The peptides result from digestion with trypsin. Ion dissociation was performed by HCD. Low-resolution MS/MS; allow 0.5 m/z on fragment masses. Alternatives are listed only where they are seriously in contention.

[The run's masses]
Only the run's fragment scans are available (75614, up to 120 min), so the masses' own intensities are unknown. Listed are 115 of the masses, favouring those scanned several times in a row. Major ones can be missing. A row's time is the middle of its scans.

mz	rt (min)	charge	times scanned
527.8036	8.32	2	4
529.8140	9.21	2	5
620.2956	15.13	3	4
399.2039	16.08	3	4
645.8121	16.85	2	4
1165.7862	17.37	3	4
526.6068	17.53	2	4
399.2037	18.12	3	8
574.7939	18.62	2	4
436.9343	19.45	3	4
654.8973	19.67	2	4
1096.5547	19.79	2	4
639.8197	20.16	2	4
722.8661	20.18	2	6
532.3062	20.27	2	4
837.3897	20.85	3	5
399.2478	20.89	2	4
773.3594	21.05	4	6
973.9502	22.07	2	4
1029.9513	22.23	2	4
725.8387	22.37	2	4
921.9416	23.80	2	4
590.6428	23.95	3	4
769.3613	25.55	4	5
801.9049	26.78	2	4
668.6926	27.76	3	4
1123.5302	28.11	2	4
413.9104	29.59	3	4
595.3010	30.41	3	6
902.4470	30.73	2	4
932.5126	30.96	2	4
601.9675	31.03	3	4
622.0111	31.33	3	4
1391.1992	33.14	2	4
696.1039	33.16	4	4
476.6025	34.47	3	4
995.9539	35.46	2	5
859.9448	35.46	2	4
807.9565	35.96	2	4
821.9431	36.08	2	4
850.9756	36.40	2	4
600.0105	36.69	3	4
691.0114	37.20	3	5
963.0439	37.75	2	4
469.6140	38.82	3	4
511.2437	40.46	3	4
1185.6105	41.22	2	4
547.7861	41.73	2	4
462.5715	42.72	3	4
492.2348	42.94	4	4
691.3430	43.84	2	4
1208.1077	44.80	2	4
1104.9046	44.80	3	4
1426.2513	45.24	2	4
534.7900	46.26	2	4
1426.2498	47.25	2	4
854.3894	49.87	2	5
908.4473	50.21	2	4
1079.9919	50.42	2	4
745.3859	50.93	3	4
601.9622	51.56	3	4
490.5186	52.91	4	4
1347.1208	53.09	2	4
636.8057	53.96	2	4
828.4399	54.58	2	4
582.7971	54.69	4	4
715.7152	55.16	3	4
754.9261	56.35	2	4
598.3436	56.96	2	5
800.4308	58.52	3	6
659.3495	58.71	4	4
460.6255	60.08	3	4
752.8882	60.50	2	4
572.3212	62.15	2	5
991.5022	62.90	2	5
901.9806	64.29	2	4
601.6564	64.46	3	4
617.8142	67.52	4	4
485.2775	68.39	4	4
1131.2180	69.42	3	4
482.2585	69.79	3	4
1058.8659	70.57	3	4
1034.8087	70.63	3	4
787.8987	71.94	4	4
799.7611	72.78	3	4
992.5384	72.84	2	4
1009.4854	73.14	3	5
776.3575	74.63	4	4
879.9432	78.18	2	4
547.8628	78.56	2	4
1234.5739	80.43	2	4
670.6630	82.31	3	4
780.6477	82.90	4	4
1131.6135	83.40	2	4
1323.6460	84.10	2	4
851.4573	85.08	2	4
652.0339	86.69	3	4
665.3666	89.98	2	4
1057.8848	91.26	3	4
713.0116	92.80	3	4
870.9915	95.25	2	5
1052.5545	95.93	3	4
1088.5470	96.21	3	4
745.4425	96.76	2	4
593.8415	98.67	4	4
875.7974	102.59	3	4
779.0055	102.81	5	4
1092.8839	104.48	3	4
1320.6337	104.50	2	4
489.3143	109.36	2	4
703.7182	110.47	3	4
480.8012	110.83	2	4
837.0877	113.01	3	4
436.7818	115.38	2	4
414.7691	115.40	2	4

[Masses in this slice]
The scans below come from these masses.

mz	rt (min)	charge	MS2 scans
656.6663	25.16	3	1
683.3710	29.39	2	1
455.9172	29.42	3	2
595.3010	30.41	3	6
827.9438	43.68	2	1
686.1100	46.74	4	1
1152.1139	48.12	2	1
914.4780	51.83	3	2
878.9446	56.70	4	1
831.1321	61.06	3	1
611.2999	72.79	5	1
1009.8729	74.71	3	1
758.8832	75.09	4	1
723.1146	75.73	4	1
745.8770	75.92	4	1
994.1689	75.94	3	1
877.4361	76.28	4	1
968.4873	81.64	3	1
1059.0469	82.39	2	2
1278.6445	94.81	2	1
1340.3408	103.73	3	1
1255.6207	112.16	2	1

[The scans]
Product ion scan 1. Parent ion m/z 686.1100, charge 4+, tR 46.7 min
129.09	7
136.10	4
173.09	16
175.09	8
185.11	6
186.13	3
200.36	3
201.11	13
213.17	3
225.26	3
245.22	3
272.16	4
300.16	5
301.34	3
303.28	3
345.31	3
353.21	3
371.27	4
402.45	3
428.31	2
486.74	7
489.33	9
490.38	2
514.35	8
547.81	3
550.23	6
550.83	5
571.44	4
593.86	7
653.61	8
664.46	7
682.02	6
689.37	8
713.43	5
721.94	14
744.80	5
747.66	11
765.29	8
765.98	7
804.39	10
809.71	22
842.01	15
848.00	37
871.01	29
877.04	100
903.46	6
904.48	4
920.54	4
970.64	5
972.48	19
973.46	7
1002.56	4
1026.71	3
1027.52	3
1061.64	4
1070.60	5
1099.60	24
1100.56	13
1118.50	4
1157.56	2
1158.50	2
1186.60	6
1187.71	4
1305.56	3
Hits:
1. ISN[+0.9840]GEGVERVFQTHSPVVDSISVKR 0.80
2. ISNGEGVERVFQ[+0.9840]THSPVVDSISVKR 0.05
Too few site-determining ions to place the modification firmly.
Ion assignments under the best match:
m/z 175.09: y1
m/z 303.28: y2
m/z 489.33: y4
m/z 245.22: y4++
m/z 689.37: y6
m/z 804.39: y7
m/z 903.46: y8
m/z 1002.56: y9
m/z 1099.60: y10
m/z 1186.60: y11
m/z 593.86: y11++
m/z 747.66: y20+++
m/z 809.71: y22+++
m/z 848.00: y23+++
m/z 877.04: y24+++
m/z 201.11: b2
m/z 1070.60: b20++
m/z 173.09: a2
m/z 490.38: y4 iso1
m/z 904.48: y8 iso1
m/z 1100.56: y10 iso1
m/z 1187.71: y11 iso1

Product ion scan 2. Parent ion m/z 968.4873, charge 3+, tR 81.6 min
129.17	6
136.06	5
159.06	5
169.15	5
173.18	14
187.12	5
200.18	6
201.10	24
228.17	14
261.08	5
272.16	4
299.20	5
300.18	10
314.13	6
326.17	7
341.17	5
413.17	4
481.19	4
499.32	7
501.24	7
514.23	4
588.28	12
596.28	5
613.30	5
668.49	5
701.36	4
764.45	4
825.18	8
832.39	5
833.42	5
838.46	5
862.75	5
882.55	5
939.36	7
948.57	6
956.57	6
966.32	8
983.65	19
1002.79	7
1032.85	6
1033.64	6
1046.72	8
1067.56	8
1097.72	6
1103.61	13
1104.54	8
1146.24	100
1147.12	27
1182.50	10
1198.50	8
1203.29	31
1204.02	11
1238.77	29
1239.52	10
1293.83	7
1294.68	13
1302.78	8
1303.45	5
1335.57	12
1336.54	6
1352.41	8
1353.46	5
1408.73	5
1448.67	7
Hits: no reliable match

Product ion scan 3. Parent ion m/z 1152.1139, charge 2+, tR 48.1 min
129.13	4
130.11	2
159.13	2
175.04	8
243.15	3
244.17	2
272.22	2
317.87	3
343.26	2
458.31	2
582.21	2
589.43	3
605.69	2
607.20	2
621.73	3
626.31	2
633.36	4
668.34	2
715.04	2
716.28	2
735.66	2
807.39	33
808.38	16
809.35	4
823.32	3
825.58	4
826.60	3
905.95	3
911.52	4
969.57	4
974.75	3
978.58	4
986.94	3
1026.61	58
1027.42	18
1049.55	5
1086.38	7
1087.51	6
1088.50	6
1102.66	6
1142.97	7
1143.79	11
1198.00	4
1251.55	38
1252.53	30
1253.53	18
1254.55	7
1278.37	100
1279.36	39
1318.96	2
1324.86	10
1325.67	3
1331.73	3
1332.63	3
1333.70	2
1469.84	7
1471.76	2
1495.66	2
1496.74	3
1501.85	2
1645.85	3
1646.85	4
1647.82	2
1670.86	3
Hits: unknown

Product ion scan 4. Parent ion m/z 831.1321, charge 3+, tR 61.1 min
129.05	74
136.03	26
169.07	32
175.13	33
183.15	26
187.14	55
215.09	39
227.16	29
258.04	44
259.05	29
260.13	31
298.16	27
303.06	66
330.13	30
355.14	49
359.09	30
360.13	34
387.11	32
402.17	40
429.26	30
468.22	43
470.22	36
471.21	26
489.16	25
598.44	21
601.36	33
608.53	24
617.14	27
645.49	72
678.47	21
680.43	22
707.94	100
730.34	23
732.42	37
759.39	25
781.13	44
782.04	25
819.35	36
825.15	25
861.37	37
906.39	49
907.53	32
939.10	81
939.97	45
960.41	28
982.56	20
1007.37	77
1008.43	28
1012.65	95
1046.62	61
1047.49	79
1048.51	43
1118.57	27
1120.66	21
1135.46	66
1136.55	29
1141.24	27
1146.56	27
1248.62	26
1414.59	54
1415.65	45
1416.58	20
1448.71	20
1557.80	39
Hits:
1. LPEQPLAGKPVLIQTSSMGAIGGAR 0.99
Ion assignments:
m/z 175.13: y1
m/z 303.06: y3
m/z 360.13: y4
m/z 601.36: y7
m/z 732.42: y8
m/z 819.35: y9
m/z 906.39: y10
m/z 1007.37: y11
m/z 1135.46: y12
m/z 1248.62: y13
m/z 1557.80: y16
m/z 1012.65: y21++
m/z 1141.24: y23++
m/z 468.22: b4
m/z 678.47: b6
m/z 1118.57: y12-NH3
m/z 183.15: a2
m/z 825.15: prec-H2O+++
m/z 1008.43: y11 iso1
m/z 1136.55: y12 iso1

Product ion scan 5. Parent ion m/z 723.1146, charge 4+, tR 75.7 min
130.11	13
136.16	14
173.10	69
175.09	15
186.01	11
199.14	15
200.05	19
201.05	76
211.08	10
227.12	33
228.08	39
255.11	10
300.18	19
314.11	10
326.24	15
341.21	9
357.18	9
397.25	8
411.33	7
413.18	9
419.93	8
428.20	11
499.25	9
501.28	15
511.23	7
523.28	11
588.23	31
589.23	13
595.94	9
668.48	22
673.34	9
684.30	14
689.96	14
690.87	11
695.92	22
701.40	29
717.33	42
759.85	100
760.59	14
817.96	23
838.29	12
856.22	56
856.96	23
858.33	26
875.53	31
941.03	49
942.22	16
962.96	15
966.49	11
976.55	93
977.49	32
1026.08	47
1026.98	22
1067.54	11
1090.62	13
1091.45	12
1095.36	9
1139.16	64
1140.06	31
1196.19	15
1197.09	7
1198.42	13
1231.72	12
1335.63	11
Hits:
1. SLVQANPEVAMDSIVHMTQHISPTQR 0.99
Ion assignments:
m/z 175.09: y1
m/z 501.28: y4
m/z 588.23: y5
m/z 701.40: y6
m/z 838.29: y7
m/z 419.93: y7++
m/z 966.49: y8
m/z 1067.54: y9
m/z 1198.42: y10
m/z 1335.63: y11
m/z 668.48: y11++
m/z 817.96: y14++
m/z 875.53: y15++
m/z 941.03: y16++
m/z 976.55: y17++
m/z 1026.08: y18++
m/z 1090.62: y19++
m/z 1139.16: y20++
m/z 759.85: y20+++
m/z 1196.19: y21++
m/z 1231.72: y22++
m/z 201.05: b2
m/z 300.18: b3
m/z 428.20: b4
m/z 499.25: b5
m/z 962.96: b18++
m/z 1095.36: b20++
m/z 511.23: y13-NH3+++
m/z 411.33: b4-NH3
m/z 173.10: a2
m/z 684.30: y6-NH3 or y18+++
m/z 589.23: y5 iso1

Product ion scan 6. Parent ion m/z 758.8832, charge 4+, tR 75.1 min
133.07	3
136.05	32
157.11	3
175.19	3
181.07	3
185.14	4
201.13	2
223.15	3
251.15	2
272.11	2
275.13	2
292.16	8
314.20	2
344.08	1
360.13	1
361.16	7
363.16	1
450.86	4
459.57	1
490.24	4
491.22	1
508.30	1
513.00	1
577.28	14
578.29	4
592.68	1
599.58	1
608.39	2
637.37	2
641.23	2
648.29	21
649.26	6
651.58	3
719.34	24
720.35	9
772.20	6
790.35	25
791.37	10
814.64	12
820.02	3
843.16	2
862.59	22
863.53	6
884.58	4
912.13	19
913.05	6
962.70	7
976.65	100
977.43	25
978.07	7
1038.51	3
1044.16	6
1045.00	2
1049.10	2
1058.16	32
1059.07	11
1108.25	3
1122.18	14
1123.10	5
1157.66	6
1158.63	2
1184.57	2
Hits:
1. LAELGGERLLDRVDADVEYQAAASEWR 0.99
Ion assignments:
m/z 175.19: y1
m/z 361.16: y2
m/z 181.07: y2++
m/z 490.24: y3
m/z 577.28: y4
m/z 648.29: y5
m/z 719.34: y6
m/z 790.35: y7
m/z 185.14: b2
m/z 314.20: b3
m/z 862.59: b16++
m/z 912.13: b17++
m/z 976.65: b18++
m/z 1058.16: b19++
m/z 1122.18: b20++
m/z 1157.66: b21++
m/z 1038.51: y18-H2O++
m/z 1049.10: b19-H2O++
m/z 136.05: imm Y
m/z 491.22: y3 iso1
m/z 578.29: y4 iso1
m/z 649.26: y5 iso1
m/z 720.35: y6 iso1
m/z 791.37: y7 iso1

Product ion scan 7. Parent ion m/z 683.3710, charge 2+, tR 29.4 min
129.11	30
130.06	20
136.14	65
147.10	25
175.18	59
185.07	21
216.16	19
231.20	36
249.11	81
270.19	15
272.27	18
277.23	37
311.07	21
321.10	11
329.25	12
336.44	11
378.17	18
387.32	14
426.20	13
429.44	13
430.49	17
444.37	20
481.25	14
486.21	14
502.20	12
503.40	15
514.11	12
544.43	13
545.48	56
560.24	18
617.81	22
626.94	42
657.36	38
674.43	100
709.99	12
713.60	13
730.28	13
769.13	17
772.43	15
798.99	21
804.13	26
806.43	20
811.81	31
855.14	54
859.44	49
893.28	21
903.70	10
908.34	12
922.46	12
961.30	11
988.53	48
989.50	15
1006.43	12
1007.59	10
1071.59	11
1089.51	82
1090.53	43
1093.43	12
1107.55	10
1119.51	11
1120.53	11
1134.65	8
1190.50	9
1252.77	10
Hits:
1. LYTESDLQRLK 0.99
Ion assignments:
m/z 147.10: y1
m/z 544.43: y4
m/z 657.36: y5
m/z 329.25: y5++
m/z 772.43: y6
m/z 859.44: y7
m/z 430.49: y7++
m/z 988.53: y8
m/z 1089.51: y9
m/z 545.48: y9++
m/z 1252.77: y10
m/z 626.94: y10++
m/z 277.23: b2
m/z 378.17: b3
m/z 129.11: y1-H2O
m/z 1071.59: y9-H2O
m/z 249.11: a2
m/z 922.46: a8
m/z 674.43: prec-H2O++
m/z 136.14: imm Y
m/z 989.50: y8 iso1
m/z 1090.53: y9 iso1

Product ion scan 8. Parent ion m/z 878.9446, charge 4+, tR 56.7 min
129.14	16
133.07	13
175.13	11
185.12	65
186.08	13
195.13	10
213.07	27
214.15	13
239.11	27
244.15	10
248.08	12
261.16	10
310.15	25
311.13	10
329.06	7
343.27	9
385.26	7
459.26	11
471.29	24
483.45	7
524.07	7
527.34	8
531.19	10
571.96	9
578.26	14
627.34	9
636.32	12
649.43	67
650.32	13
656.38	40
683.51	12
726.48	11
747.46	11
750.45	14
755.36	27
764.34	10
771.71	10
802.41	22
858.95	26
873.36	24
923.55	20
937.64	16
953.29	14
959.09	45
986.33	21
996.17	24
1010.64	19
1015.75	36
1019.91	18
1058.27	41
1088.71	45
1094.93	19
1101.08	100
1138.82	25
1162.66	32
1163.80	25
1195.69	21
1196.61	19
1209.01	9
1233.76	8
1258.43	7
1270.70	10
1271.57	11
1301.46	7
Hits: not identified

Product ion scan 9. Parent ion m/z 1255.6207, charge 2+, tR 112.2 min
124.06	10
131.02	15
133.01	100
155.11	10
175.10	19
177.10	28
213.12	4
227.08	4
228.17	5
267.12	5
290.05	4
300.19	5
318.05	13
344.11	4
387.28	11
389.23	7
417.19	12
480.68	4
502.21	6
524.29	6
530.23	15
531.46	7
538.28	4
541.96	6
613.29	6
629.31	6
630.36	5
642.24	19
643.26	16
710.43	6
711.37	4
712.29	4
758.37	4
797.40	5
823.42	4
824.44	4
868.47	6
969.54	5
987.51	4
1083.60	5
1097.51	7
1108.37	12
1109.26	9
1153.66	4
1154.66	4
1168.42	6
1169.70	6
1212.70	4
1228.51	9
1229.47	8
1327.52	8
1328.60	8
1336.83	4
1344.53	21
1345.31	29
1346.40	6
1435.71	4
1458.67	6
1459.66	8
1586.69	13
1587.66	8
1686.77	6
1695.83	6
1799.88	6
Hits:
1. FFPGYVLVQ[+0.9840]MVMNDASWHLVR 0.55
2. FFPGYVLVQMVMN[+0.9840]DASWHLVR 0.15
Too few site-determining ions to place the modification firmly.
Ion assignments under the best match:
m/z 175.10: y1
m/z 387.28: y3
m/z 524.29: y4
m/z 710.43: y5
m/z 797.40: y6
m/z 868.47: y7
m/z 1097.51: y9
m/z 1228.51: y10
m/z 1327.52: y11
m/z 1458.67: y12
m/z 1686.77: y14
m/z 1799.88: y15
m/z 1108.37: y19++
m/z 1695.83: b15-H2O
m/z 267.12: a2
m/z 1229.47: y10 iso1
m/z 1328.60: y11 iso1

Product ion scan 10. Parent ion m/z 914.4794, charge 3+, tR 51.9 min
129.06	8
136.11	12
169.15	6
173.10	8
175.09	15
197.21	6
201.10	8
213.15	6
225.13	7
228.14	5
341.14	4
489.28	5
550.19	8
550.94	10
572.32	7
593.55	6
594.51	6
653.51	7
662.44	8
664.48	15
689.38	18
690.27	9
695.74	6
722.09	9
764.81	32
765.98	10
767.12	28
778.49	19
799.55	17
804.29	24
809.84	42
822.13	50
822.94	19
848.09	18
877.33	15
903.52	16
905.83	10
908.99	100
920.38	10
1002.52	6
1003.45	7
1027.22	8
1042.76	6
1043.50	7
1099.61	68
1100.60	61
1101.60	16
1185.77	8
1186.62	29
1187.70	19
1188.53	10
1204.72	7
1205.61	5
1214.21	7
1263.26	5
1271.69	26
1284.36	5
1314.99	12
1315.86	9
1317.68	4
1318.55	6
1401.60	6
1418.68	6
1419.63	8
Hits:
1. ISNGEGVERVFQ[+0.9840]THSPVVDSISVKR 0.70
2. ISN[+0.9840]GEGVERVFQTHSPVVDSISVKR 0.25
Too few site-determining ions to place the modification firmly.
Ion assignments under the best match:
m/z 175.09: y1
m/z 489.28: y4
m/z 689.38: y6
m/z 804.29: y7
m/z 903.52: y8
m/z 1002.52: y9
m/z 1099.61: y10
m/z 1186.62: y11
m/z 662.44: y12++
m/z 1043.50: y18++
m/z 695.74: y18+++
m/z 1185.77: y21++
m/z 1214.21: y22++
m/z 809.84: y22+++
m/z 848.09: y23+++
m/z 1314.99: y24++
m/z 201.10: b2
m/z 1317.68: b12
m/z 1418.68: b13
m/z 778.49: b14++
m/z 822.13: b15++
m/z 920.38: b17++
m/z 1027.22: b19++
m/z 1284.36: b24++
m/z 653.51: y12-H2O++
m/z 1401.60: b13-NH3
m/z 173.10: a2
m/z 690.27: y6 iso1
m/z 1187.70: y11 iso1

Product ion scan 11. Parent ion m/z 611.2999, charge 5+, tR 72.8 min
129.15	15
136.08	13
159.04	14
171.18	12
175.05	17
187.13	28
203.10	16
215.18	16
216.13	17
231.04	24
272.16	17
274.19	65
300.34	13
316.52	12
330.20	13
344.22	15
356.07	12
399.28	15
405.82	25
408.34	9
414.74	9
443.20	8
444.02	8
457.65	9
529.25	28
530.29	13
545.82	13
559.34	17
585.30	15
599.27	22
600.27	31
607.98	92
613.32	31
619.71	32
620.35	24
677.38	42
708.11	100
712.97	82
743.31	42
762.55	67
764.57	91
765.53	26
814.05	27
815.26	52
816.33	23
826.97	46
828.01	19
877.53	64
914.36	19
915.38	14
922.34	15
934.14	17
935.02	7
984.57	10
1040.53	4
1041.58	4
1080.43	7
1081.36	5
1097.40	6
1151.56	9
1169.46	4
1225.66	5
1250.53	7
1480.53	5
Hits:
1. FAHSN[+0.9840]GQLNDTLTEVADGTLRDLGHDVR 0.80
2. FAHSNGQ[+0.9840]LNDTLTEVADGTLRDLGHDVR 0.10
Too few site-determining ions to place the modification firmly.
Ion assignments under the best match:
m/z 175.05: y1
m/z 274.19: y2
m/z 1080.43: y9
m/z 619.71: y11++
m/z 677.38: y12++
m/z 712.97: y13++
m/z 762.55: y14++
m/z 826.97: y15++
m/z 877.53: y16++
m/z 934.14: y17++
m/z 984.57: y18++
m/z 356.07: b3
m/z 443.20: b4
m/z 743.31: b7
m/z 815.26: b15++
m/z 1169.46: b11-NH3
m/z 607.98: prec-H2O^5
m/z 1081.36: y9 iso1

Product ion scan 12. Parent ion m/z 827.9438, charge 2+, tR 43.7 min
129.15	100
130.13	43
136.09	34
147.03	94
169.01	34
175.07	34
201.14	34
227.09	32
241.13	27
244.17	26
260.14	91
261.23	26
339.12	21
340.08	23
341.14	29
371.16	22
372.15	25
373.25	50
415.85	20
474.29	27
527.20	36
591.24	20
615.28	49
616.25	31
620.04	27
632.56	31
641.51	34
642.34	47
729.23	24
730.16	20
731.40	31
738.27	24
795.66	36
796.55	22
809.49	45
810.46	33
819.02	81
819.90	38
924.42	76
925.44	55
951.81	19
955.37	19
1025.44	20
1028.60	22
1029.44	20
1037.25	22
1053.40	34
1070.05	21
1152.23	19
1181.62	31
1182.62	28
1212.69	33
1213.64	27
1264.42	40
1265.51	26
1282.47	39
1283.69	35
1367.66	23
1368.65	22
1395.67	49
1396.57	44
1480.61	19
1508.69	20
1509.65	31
Hits:
1. TRVYFAADEQTLLK 0.98
Ion assignments:
m/z 147.03: y1
m/z 260.14: y2
m/z 373.25: y3
m/z 474.29: y4
m/z 731.40: y6
m/z 738.27: b6
m/z 809.49: b7
m/z 924.42: b8
m/z 1053.40: b9
m/z 527.20: b9++
m/z 1181.62: b10
m/z 591.24: b10++
m/z 1282.47: b11
m/z 1395.67: b12
m/z 1508.69: b13
m/z 129.15: y1-H2O
m/z 241.13: b2-NH3
m/z 339.12: b3-H2O
m/z 340.08: b3-NH3
m/z 1025.44: a9
m/z 1367.66: a12
m/z 819.02: prec-H2O++
m/z 136.09: imm Y
m/z 925.44: b8 iso1
m/z 1182.62: b10 iso1
m/z 1396.57: b12 iso1

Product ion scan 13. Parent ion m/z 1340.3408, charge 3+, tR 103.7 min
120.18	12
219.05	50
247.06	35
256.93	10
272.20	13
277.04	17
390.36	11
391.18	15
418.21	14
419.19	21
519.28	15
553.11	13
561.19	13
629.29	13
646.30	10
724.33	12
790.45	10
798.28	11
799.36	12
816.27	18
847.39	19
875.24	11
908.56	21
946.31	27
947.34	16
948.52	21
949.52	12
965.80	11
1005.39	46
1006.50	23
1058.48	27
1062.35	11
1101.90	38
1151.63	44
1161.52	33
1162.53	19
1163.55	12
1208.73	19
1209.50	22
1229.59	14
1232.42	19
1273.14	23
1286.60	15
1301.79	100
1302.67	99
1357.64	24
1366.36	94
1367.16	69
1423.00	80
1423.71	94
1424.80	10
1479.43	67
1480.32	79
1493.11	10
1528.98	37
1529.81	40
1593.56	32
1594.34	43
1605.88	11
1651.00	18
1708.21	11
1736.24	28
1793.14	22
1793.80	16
Hits:
1. FVSTNGNLEVILEGEDVSGEIRTQEVAN[+0.9840]AASQVAAFPR 0.60
2. FVSTNGNLEVILEGEDVSGEIRTQEVANAASQ[+0.9840]VAAFPR 0.20
3. FVSTN[+0.9840]GNLEVILEGEDVSGEIRTQEVANAASQVAAFPR 0.10
Too few site-determining ions to place the modification firmly.
Ion assignments under the best match:
m/z 272.20: y2
m/z 419.19: y3
m/z 561.19: y5
m/z 875.24: y8
m/z 946.31: y9
m/z 965.80: y18++
m/z 1058.48: y20++
m/z 1151.63: y22++
m/z 1209.50: y23++
m/z 1301.79: y25++
m/z 1366.36: y26++
m/z 1423.00: y27++
m/z 1479.43: y28++
m/z 1593.56: y30++
m/z 1736.24: y33++
m/z 1793.14: y34++
m/z 1229.59: y35+++
m/z 247.06: b2
m/z 1357.64: y26-H2O++
m/z 816.27: b8-NH3
m/z 219.05: a2
m/z 1101.90: y21++ or b21++
m/z 1493.11: b28-NH3++ or b28-H2O++
m/z 947.34: y9 iso1

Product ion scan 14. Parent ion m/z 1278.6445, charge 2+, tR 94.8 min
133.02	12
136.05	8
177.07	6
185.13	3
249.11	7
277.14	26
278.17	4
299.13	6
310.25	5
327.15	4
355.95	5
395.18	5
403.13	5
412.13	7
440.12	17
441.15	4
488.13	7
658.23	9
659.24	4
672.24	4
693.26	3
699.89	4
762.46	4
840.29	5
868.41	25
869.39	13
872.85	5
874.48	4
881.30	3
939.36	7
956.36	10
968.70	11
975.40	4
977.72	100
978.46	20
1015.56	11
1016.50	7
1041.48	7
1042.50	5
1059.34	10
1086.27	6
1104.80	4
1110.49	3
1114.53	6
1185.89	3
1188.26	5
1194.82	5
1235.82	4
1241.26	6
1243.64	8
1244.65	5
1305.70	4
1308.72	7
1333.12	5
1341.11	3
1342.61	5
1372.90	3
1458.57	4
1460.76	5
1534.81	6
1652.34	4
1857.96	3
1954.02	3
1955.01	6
Hits:
1. LYYYPPDSNTVEVFPIGIGQAGR 0.99
Ion assignments:
m/z 488.13: y5
m/z 658.23: y7
m/z 868.41: y9
m/z 1015.56: y10
m/z 1114.53: y11
m/z 1243.64: y12
m/z 1342.61: y13
m/z 1954.02: y19
m/z 977.72: y19++
m/z 1059.34: y20++
m/z 277.14: b2
m/z 440.12: b3
m/z 968.70: y19-H2O++
m/z 249.11: a2
m/z 412.13: a3
m/z 672.24: a5
m/z 136.05: imm Y
m/z 441.15: b3 iso1
m/z 659.24: y7 iso1
m/z 869.39: y9 iso1
m/z 1016.50: y10 iso1
m/z 1244.65: y12 iso1

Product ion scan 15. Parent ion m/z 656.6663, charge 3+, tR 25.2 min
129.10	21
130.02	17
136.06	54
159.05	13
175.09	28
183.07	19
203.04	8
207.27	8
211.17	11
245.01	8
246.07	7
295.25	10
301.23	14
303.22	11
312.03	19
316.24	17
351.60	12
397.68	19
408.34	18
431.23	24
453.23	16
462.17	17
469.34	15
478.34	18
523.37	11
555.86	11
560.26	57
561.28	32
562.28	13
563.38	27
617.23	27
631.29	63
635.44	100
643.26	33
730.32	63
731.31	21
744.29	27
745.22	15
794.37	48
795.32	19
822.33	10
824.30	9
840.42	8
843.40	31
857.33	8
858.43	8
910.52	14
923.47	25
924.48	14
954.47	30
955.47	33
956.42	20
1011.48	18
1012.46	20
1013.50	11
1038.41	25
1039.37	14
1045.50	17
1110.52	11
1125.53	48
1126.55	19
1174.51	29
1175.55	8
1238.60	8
Hits:
1. AM[+15.9949]RELLLSDEYAEQKR 0.99
Ion assignments:
m/z 175.09: y1
m/z 303.22: y2
m/z 431.23: y3
m/z 560.26: y4
m/z 631.29: y5
m/z 316.24: y5++
m/z 794.37: y6
m/z 397.68: y6++
m/z 923.47: y7
m/z 462.17: y7++
m/z 1038.41: y8
m/z 1125.53: y9
m/z 563.38: y9++
m/z 1238.60: y10
m/z 617.23: b5
m/z 730.32: b6
m/z 843.40: b7
m/z 1045.50: b9
m/z 523.37: b9++
m/z 1174.51: b10
m/z 824.30: b14-H2O++
m/z 136.06: imm Y
m/z 731.31: b6 iso1
m/z 795.32: y6 iso1
m/z 924.48: y7 iso1
m/z 1039.37: y8 iso1
m/z 1126.55: y9 iso1
m/z 1175.55: b10 iso1

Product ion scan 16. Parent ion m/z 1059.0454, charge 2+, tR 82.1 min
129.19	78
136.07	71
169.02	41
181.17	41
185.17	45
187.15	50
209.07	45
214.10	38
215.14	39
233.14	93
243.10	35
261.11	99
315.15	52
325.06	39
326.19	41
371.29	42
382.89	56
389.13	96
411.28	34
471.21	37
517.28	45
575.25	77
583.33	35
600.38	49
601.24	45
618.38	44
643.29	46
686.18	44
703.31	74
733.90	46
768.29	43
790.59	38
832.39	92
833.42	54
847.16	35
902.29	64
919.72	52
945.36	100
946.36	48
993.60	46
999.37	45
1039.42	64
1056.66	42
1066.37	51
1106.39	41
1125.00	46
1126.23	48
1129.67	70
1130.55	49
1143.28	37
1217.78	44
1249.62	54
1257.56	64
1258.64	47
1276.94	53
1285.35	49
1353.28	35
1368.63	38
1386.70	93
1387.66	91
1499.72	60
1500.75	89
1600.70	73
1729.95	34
Hits:
1. M[+15.9949]LQQTIEQALLEQGRITE 0.99
Ion assignments:
m/z 575.25: y5
m/z 703.31: y6
m/z 832.39: y7
m/z 945.36: y8
m/z 1129.67: y10
m/z 1257.56: y11
m/z 1386.70: y12
m/z 1499.72: y13
m/z 1600.70: y14
m/z 261.11: b2
m/z 389.13: b3
m/z 517.28: b4
m/z 618.38: b5
m/z 243.10: b2-H2O
m/z 233.14: a2
m/z 833.42: y7 iso1
m/z 946.36: y8 iso1
m/z 1130.55: y10 iso1
m/z 1258.64: y11 iso1
m/z 1387.66: y12 iso1

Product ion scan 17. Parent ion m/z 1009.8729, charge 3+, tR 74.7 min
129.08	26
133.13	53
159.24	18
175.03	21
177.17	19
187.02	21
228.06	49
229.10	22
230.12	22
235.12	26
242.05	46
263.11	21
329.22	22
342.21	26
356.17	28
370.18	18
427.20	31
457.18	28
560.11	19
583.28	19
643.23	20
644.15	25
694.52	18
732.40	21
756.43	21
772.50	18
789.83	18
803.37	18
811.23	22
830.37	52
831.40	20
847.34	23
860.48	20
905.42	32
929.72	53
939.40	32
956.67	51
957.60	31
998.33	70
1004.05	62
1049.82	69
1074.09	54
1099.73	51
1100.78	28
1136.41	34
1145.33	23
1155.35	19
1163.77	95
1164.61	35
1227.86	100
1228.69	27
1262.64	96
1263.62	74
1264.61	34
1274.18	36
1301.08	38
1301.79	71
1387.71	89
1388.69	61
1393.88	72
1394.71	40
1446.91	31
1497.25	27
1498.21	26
Hits:
1. IQNAFKEVADALALRQSLNDQISAQQR 0.99
Ion assignments:
m/z 175.03: y1
m/z 830.37: y7
m/z 1387.71: y12
m/z 772.50: y13++
m/z 956.67: y17++
m/z 1049.82: y19++
m/z 1227.86: y22++
m/z 1301.08: y23++
m/z 1393.88: y25++
m/z 929.72: y25+++
m/z 242.05: b2
m/z 356.17: b3
m/z 427.20: b4
m/z 1099.73: b20++
m/z 803.37: a7
m/z 1163.77: y21++ or b21++
m/z 1004.05: prec-H2O+++
m/z 1388.69: y12 iso1

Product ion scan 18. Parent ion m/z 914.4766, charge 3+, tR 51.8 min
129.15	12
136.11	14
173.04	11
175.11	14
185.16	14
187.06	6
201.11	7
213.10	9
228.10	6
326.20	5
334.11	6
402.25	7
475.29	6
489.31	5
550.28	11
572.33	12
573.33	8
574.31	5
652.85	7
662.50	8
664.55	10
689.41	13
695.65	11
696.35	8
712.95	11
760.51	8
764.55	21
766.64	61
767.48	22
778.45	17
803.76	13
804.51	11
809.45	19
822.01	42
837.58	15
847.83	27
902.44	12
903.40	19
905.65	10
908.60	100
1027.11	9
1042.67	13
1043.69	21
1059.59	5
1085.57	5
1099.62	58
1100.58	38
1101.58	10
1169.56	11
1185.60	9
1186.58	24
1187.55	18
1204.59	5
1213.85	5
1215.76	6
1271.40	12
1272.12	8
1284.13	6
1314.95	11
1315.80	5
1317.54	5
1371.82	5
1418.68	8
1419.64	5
Hits:
1. ISN[+0.9840]GEGVERVFQTHSPVVDSISVKR 0.75
2. ISNGEGVERVFQ[+0.9840]THSPVVDSISVKR 0.05
Too few site-determining ions to place the modification firmly.
Ion assignments under the best match:
m/z 175.11: y1
m/z 402.25: y3
m/z 489.31: y4
m/z 689.41: y6
m/z 903.40: y8
m/z 1099.62: y10
m/z 550.28: y10++
m/z 1186.58: y11
m/z 662.50: y12++
m/z 712.95: y13++
m/z 1042.67: y18++
m/z 695.65: y18+++
m/z 1185.60: y21++
m/z 1213.85: y22++
m/z 809.45: y22+++
m/z 1271.40: y23++
m/z 847.83: y23+++
m/z 1314.95: y24++
m/z 201.11: b2
m/z 187.06: b4++
m/z 1317.54: b12
m/z 1418.68: b13
m/z 778.45: b14++
m/z 822.01: b15++
m/z 1027.11: b19++
m/z 1284.13: b24++
m/z 1169.56: y11-NH3
m/z 1204.59: y22-H2O++
m/z 173.04: a2
m/z 908.60: prec-H2O+++
m/z 1100.58: y10 iso1
m/z 1187.55: y11 iso1
m/z 1419.64: b13 iso1

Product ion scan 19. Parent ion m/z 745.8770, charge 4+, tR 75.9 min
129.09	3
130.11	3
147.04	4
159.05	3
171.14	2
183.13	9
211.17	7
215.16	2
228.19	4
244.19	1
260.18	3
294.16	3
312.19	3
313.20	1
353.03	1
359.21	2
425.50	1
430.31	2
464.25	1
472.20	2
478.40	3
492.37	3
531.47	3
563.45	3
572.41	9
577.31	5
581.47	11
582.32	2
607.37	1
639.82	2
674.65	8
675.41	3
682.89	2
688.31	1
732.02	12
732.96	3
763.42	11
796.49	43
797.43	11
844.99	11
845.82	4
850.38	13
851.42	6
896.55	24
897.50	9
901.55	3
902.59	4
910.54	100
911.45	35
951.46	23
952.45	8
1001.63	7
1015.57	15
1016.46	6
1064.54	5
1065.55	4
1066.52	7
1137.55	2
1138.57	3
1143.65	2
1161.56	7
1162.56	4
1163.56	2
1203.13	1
Hits:
1. LNLGTREMFREDEPMPLTSGEFAVLK 0.99
Ion assignments:
m/z 147.04: y1
m/z 260.18: y2
m/z 359.21: y3
m/z 577.31: y5
m/z 763.42: y7
m/z 850.38: y8
m/z 951.46: y9
m/z 1064.54: y10
m/z 1161.56: y11
m/z 581.47: y11++
m/z 228.19: b2
m/z 674.65: b11++
m/z 732.02: b12++
m/z 796.49: b13++
m/z 844.99: b14++
m/z 910.54: b15++
m/z 1015.57: b17++
m/z 129.09: y1-H2O
m/z 1143.65: y11-H2O
m/z 851.42: y8 iso1
m/z 952.45: y9 iso1
m/z 1162.56: y11 iso1

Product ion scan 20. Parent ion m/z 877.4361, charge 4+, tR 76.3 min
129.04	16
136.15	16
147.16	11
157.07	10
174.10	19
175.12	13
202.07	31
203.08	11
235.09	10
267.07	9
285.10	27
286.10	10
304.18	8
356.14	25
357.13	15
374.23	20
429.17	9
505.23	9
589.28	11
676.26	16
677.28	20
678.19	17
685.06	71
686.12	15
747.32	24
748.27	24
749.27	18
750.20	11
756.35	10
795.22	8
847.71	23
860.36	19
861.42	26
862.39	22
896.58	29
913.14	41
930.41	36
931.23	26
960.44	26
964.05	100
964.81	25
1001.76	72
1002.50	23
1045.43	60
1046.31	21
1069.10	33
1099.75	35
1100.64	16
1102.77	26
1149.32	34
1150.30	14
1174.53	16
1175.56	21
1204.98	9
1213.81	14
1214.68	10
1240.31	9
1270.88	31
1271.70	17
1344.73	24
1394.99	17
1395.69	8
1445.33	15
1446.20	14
Hits:
1. NSTAMLTTFNEVNMKPIMDLRKQYGEAFEK 0.90
Ion assignments:
m/z 147.16: y1
m/z 685.06: y11++
m/z 913.14: y15++
m/z 1149.32: y19++
m/z 1213.81: y20++
m/z 1270.88: y21++
m/z 847.71: y21+++
m/z 896.58: y22+++
m/z 1394.99: y23++
m/z 930.41: y23+++
m/z 1445.33: y24++
m/z 964.05: y24+++
m/z 1001.76: y25+++
m/z 1045.43: y26+++
m/z 1069.10: y27+++
m/z 1102.77: y28+++
m/z 202.07: b2
m/z 374.23: b4
m/z 505.23: b5
m/z 129.04: y1-H2O
m/z 285.10: b3-H2O
m/z 356.14: b4-H2O
m/z 174.10: a2
m/z 1395.69: a13
m/z 1099.75: y18++ or y9
m/z 136.15: imm Y

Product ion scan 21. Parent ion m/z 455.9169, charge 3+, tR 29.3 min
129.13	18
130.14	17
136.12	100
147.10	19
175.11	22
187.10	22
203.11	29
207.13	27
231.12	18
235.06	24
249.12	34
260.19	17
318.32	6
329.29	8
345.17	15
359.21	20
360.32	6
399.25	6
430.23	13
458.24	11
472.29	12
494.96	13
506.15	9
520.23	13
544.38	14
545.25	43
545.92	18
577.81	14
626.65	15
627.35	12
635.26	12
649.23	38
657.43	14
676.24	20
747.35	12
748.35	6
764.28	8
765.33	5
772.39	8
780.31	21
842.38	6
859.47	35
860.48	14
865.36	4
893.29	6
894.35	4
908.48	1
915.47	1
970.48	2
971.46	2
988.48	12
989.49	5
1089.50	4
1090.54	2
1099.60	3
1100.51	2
The same neutral mass as scan 7, in a different charge state and at about the same time. Shared peaks include scan 7's y5, y5++, y6, y7, y7++, y8, y9++ and y10++.
Hits:
1. LYTESDLQRLK 0.99
Ion assignments:
m/z 147.10: y1
m/z 260.19: y2
m/z 544.38: y4
m/z 657.43: y5
m/z 329.29: y5++
m/z 772.39: y6
m/z 859.47: y7
m/z 430.23: y7++
m/z 988.48: y8
m/z 494.96: y8++
m/z 545.25: y9++
m/z 626.65: y10++
m/z 129.13: y1-H2O
m/z 399.25: y3-NH3
m/z 842.38: y7-NH3
m/z 970.48: y8-H2O
m/z 249.12: a2
m/z 136.12: imm Y
m/z 860.48: y7 iso1
m/z 971.46: y8-H2O iso1
m/z 989.49: y8 iso1

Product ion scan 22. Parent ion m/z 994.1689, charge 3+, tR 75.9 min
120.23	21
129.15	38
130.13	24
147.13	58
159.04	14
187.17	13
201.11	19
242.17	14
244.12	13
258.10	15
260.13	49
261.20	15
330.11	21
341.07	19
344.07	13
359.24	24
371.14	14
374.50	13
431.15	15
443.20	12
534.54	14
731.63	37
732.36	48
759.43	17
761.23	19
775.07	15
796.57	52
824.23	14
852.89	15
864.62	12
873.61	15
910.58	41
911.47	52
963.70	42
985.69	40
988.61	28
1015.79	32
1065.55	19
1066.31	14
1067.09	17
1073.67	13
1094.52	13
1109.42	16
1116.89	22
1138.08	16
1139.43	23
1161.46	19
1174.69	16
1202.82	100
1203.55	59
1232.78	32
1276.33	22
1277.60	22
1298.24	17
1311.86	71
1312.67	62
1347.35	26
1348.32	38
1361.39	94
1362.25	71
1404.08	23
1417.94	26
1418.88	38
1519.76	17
Same neutral mass as scan 19, at another charge and at about the same time. Shared peaks include that scan's b12++, b13++, b15++, b17++, y1, y2, y3 and y11.
Hits:
1. LNLGTREMFREDEPMPLTSGEFAVLK 0.99
Ion assignments:
m/z 147.13: y1
m/z 260.13: y2
m/z 359.24: y3
m/z 1161.46: y11
m/z 341.07: b3
m/z 732.36: b12++
m/z 796.57: b13++
m/z 910.58: b15++
m/z 1015.79: b17++
m/z 1109.42: b19++
m/z 1138.08: b20++
m/z 1202.82: b21++
m/z 1276.33: b22++
m/z 1311.86: b23++
m/z 1361.39: b24++
m/z 1417.94: b25++
m/z 129.15: y1-H2O
m/z 242.17: y2-H2O
m/z 120.23: imm F

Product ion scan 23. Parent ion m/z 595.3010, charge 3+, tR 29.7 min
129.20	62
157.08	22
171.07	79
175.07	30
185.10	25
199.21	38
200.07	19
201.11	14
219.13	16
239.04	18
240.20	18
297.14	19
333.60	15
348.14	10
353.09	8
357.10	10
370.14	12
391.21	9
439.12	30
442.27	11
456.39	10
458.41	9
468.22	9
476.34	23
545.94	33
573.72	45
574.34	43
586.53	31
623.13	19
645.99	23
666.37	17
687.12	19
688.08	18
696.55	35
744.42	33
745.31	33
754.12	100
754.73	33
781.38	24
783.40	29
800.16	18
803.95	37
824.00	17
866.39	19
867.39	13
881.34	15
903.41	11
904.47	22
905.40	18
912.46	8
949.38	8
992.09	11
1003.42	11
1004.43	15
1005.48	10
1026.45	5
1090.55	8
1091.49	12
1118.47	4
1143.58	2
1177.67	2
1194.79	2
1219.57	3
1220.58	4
Hits:
1. M[+15.9949]ASELLDVQDKVYTR 0.85
Ion assignments:
m/z 175.07: y1
m/z 439.12: y3
m/z 666.37: y5
m/z 333.60: y5++
m/z 781.38: y6
m/z 391.21: y6++
m/z 783.40: y13++
m/z 219.13: b2
m/z 1003.42: b9
m/z 1118.47: b10
m/z 754.73: b13++
m/z 157.08: y1-H2O
m/z 1219.57: y10-NH3
m/z 1090.55: a10

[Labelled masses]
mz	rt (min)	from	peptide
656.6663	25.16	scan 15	AM[+15.9949]RELLLSDEYAEQKR
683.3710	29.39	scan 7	LYTESDLQRLK
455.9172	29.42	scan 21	LYTESDLQRLK
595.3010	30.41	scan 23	M[+15.9949]ASELLDVQDKVYTR
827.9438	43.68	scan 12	TRVYFAADEQTLLK
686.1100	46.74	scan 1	ISN[+0.9840]GEGVERVFQTHSPVVDSISVKR (site uncertain)
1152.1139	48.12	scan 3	not assigned
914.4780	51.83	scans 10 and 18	ISN[+0.9840]GEGVERVFQTHSPVVDSISVKR (site uncertain)
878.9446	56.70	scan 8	not assigned
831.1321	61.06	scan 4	LPEQPLAGKPVLIQTSSMGAIGGAR
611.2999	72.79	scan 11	FAHSN[+0.9840]GQLNDTLTEVADGTLRDLGHDVR (site uncertain)
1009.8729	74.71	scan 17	IQNAFKEVADALALRQSLNDQISAQQR
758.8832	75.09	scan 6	LAELGGERLLDRVDADVEYQAAASEWR
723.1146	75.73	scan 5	SLVQANPEVAMDSIVHMTQHISPTQR
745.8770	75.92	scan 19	LNLGTREMFREDEPMPLTSGEFAVLK
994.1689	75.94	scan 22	LNLGTREMFREDEPMPLTSGEFAVLK
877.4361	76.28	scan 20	NSTAMLTTFNEVNMKPIMDLRKQYGEAFEK
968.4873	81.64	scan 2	not assigned
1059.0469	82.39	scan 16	M[+15.9949]LQQTIEQALLEQGRITE
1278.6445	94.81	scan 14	LYYYPPDSNTVEVFPIGIGQAGR
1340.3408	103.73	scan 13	FVSTNGNLEVILEGEDVSGEIRTQEVAN[+0.9840]AASQVAAFPR (site uncertain)
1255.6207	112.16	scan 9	FFPGYVLVQ[+0.9840]MVMNDASWHLVR (uncertain)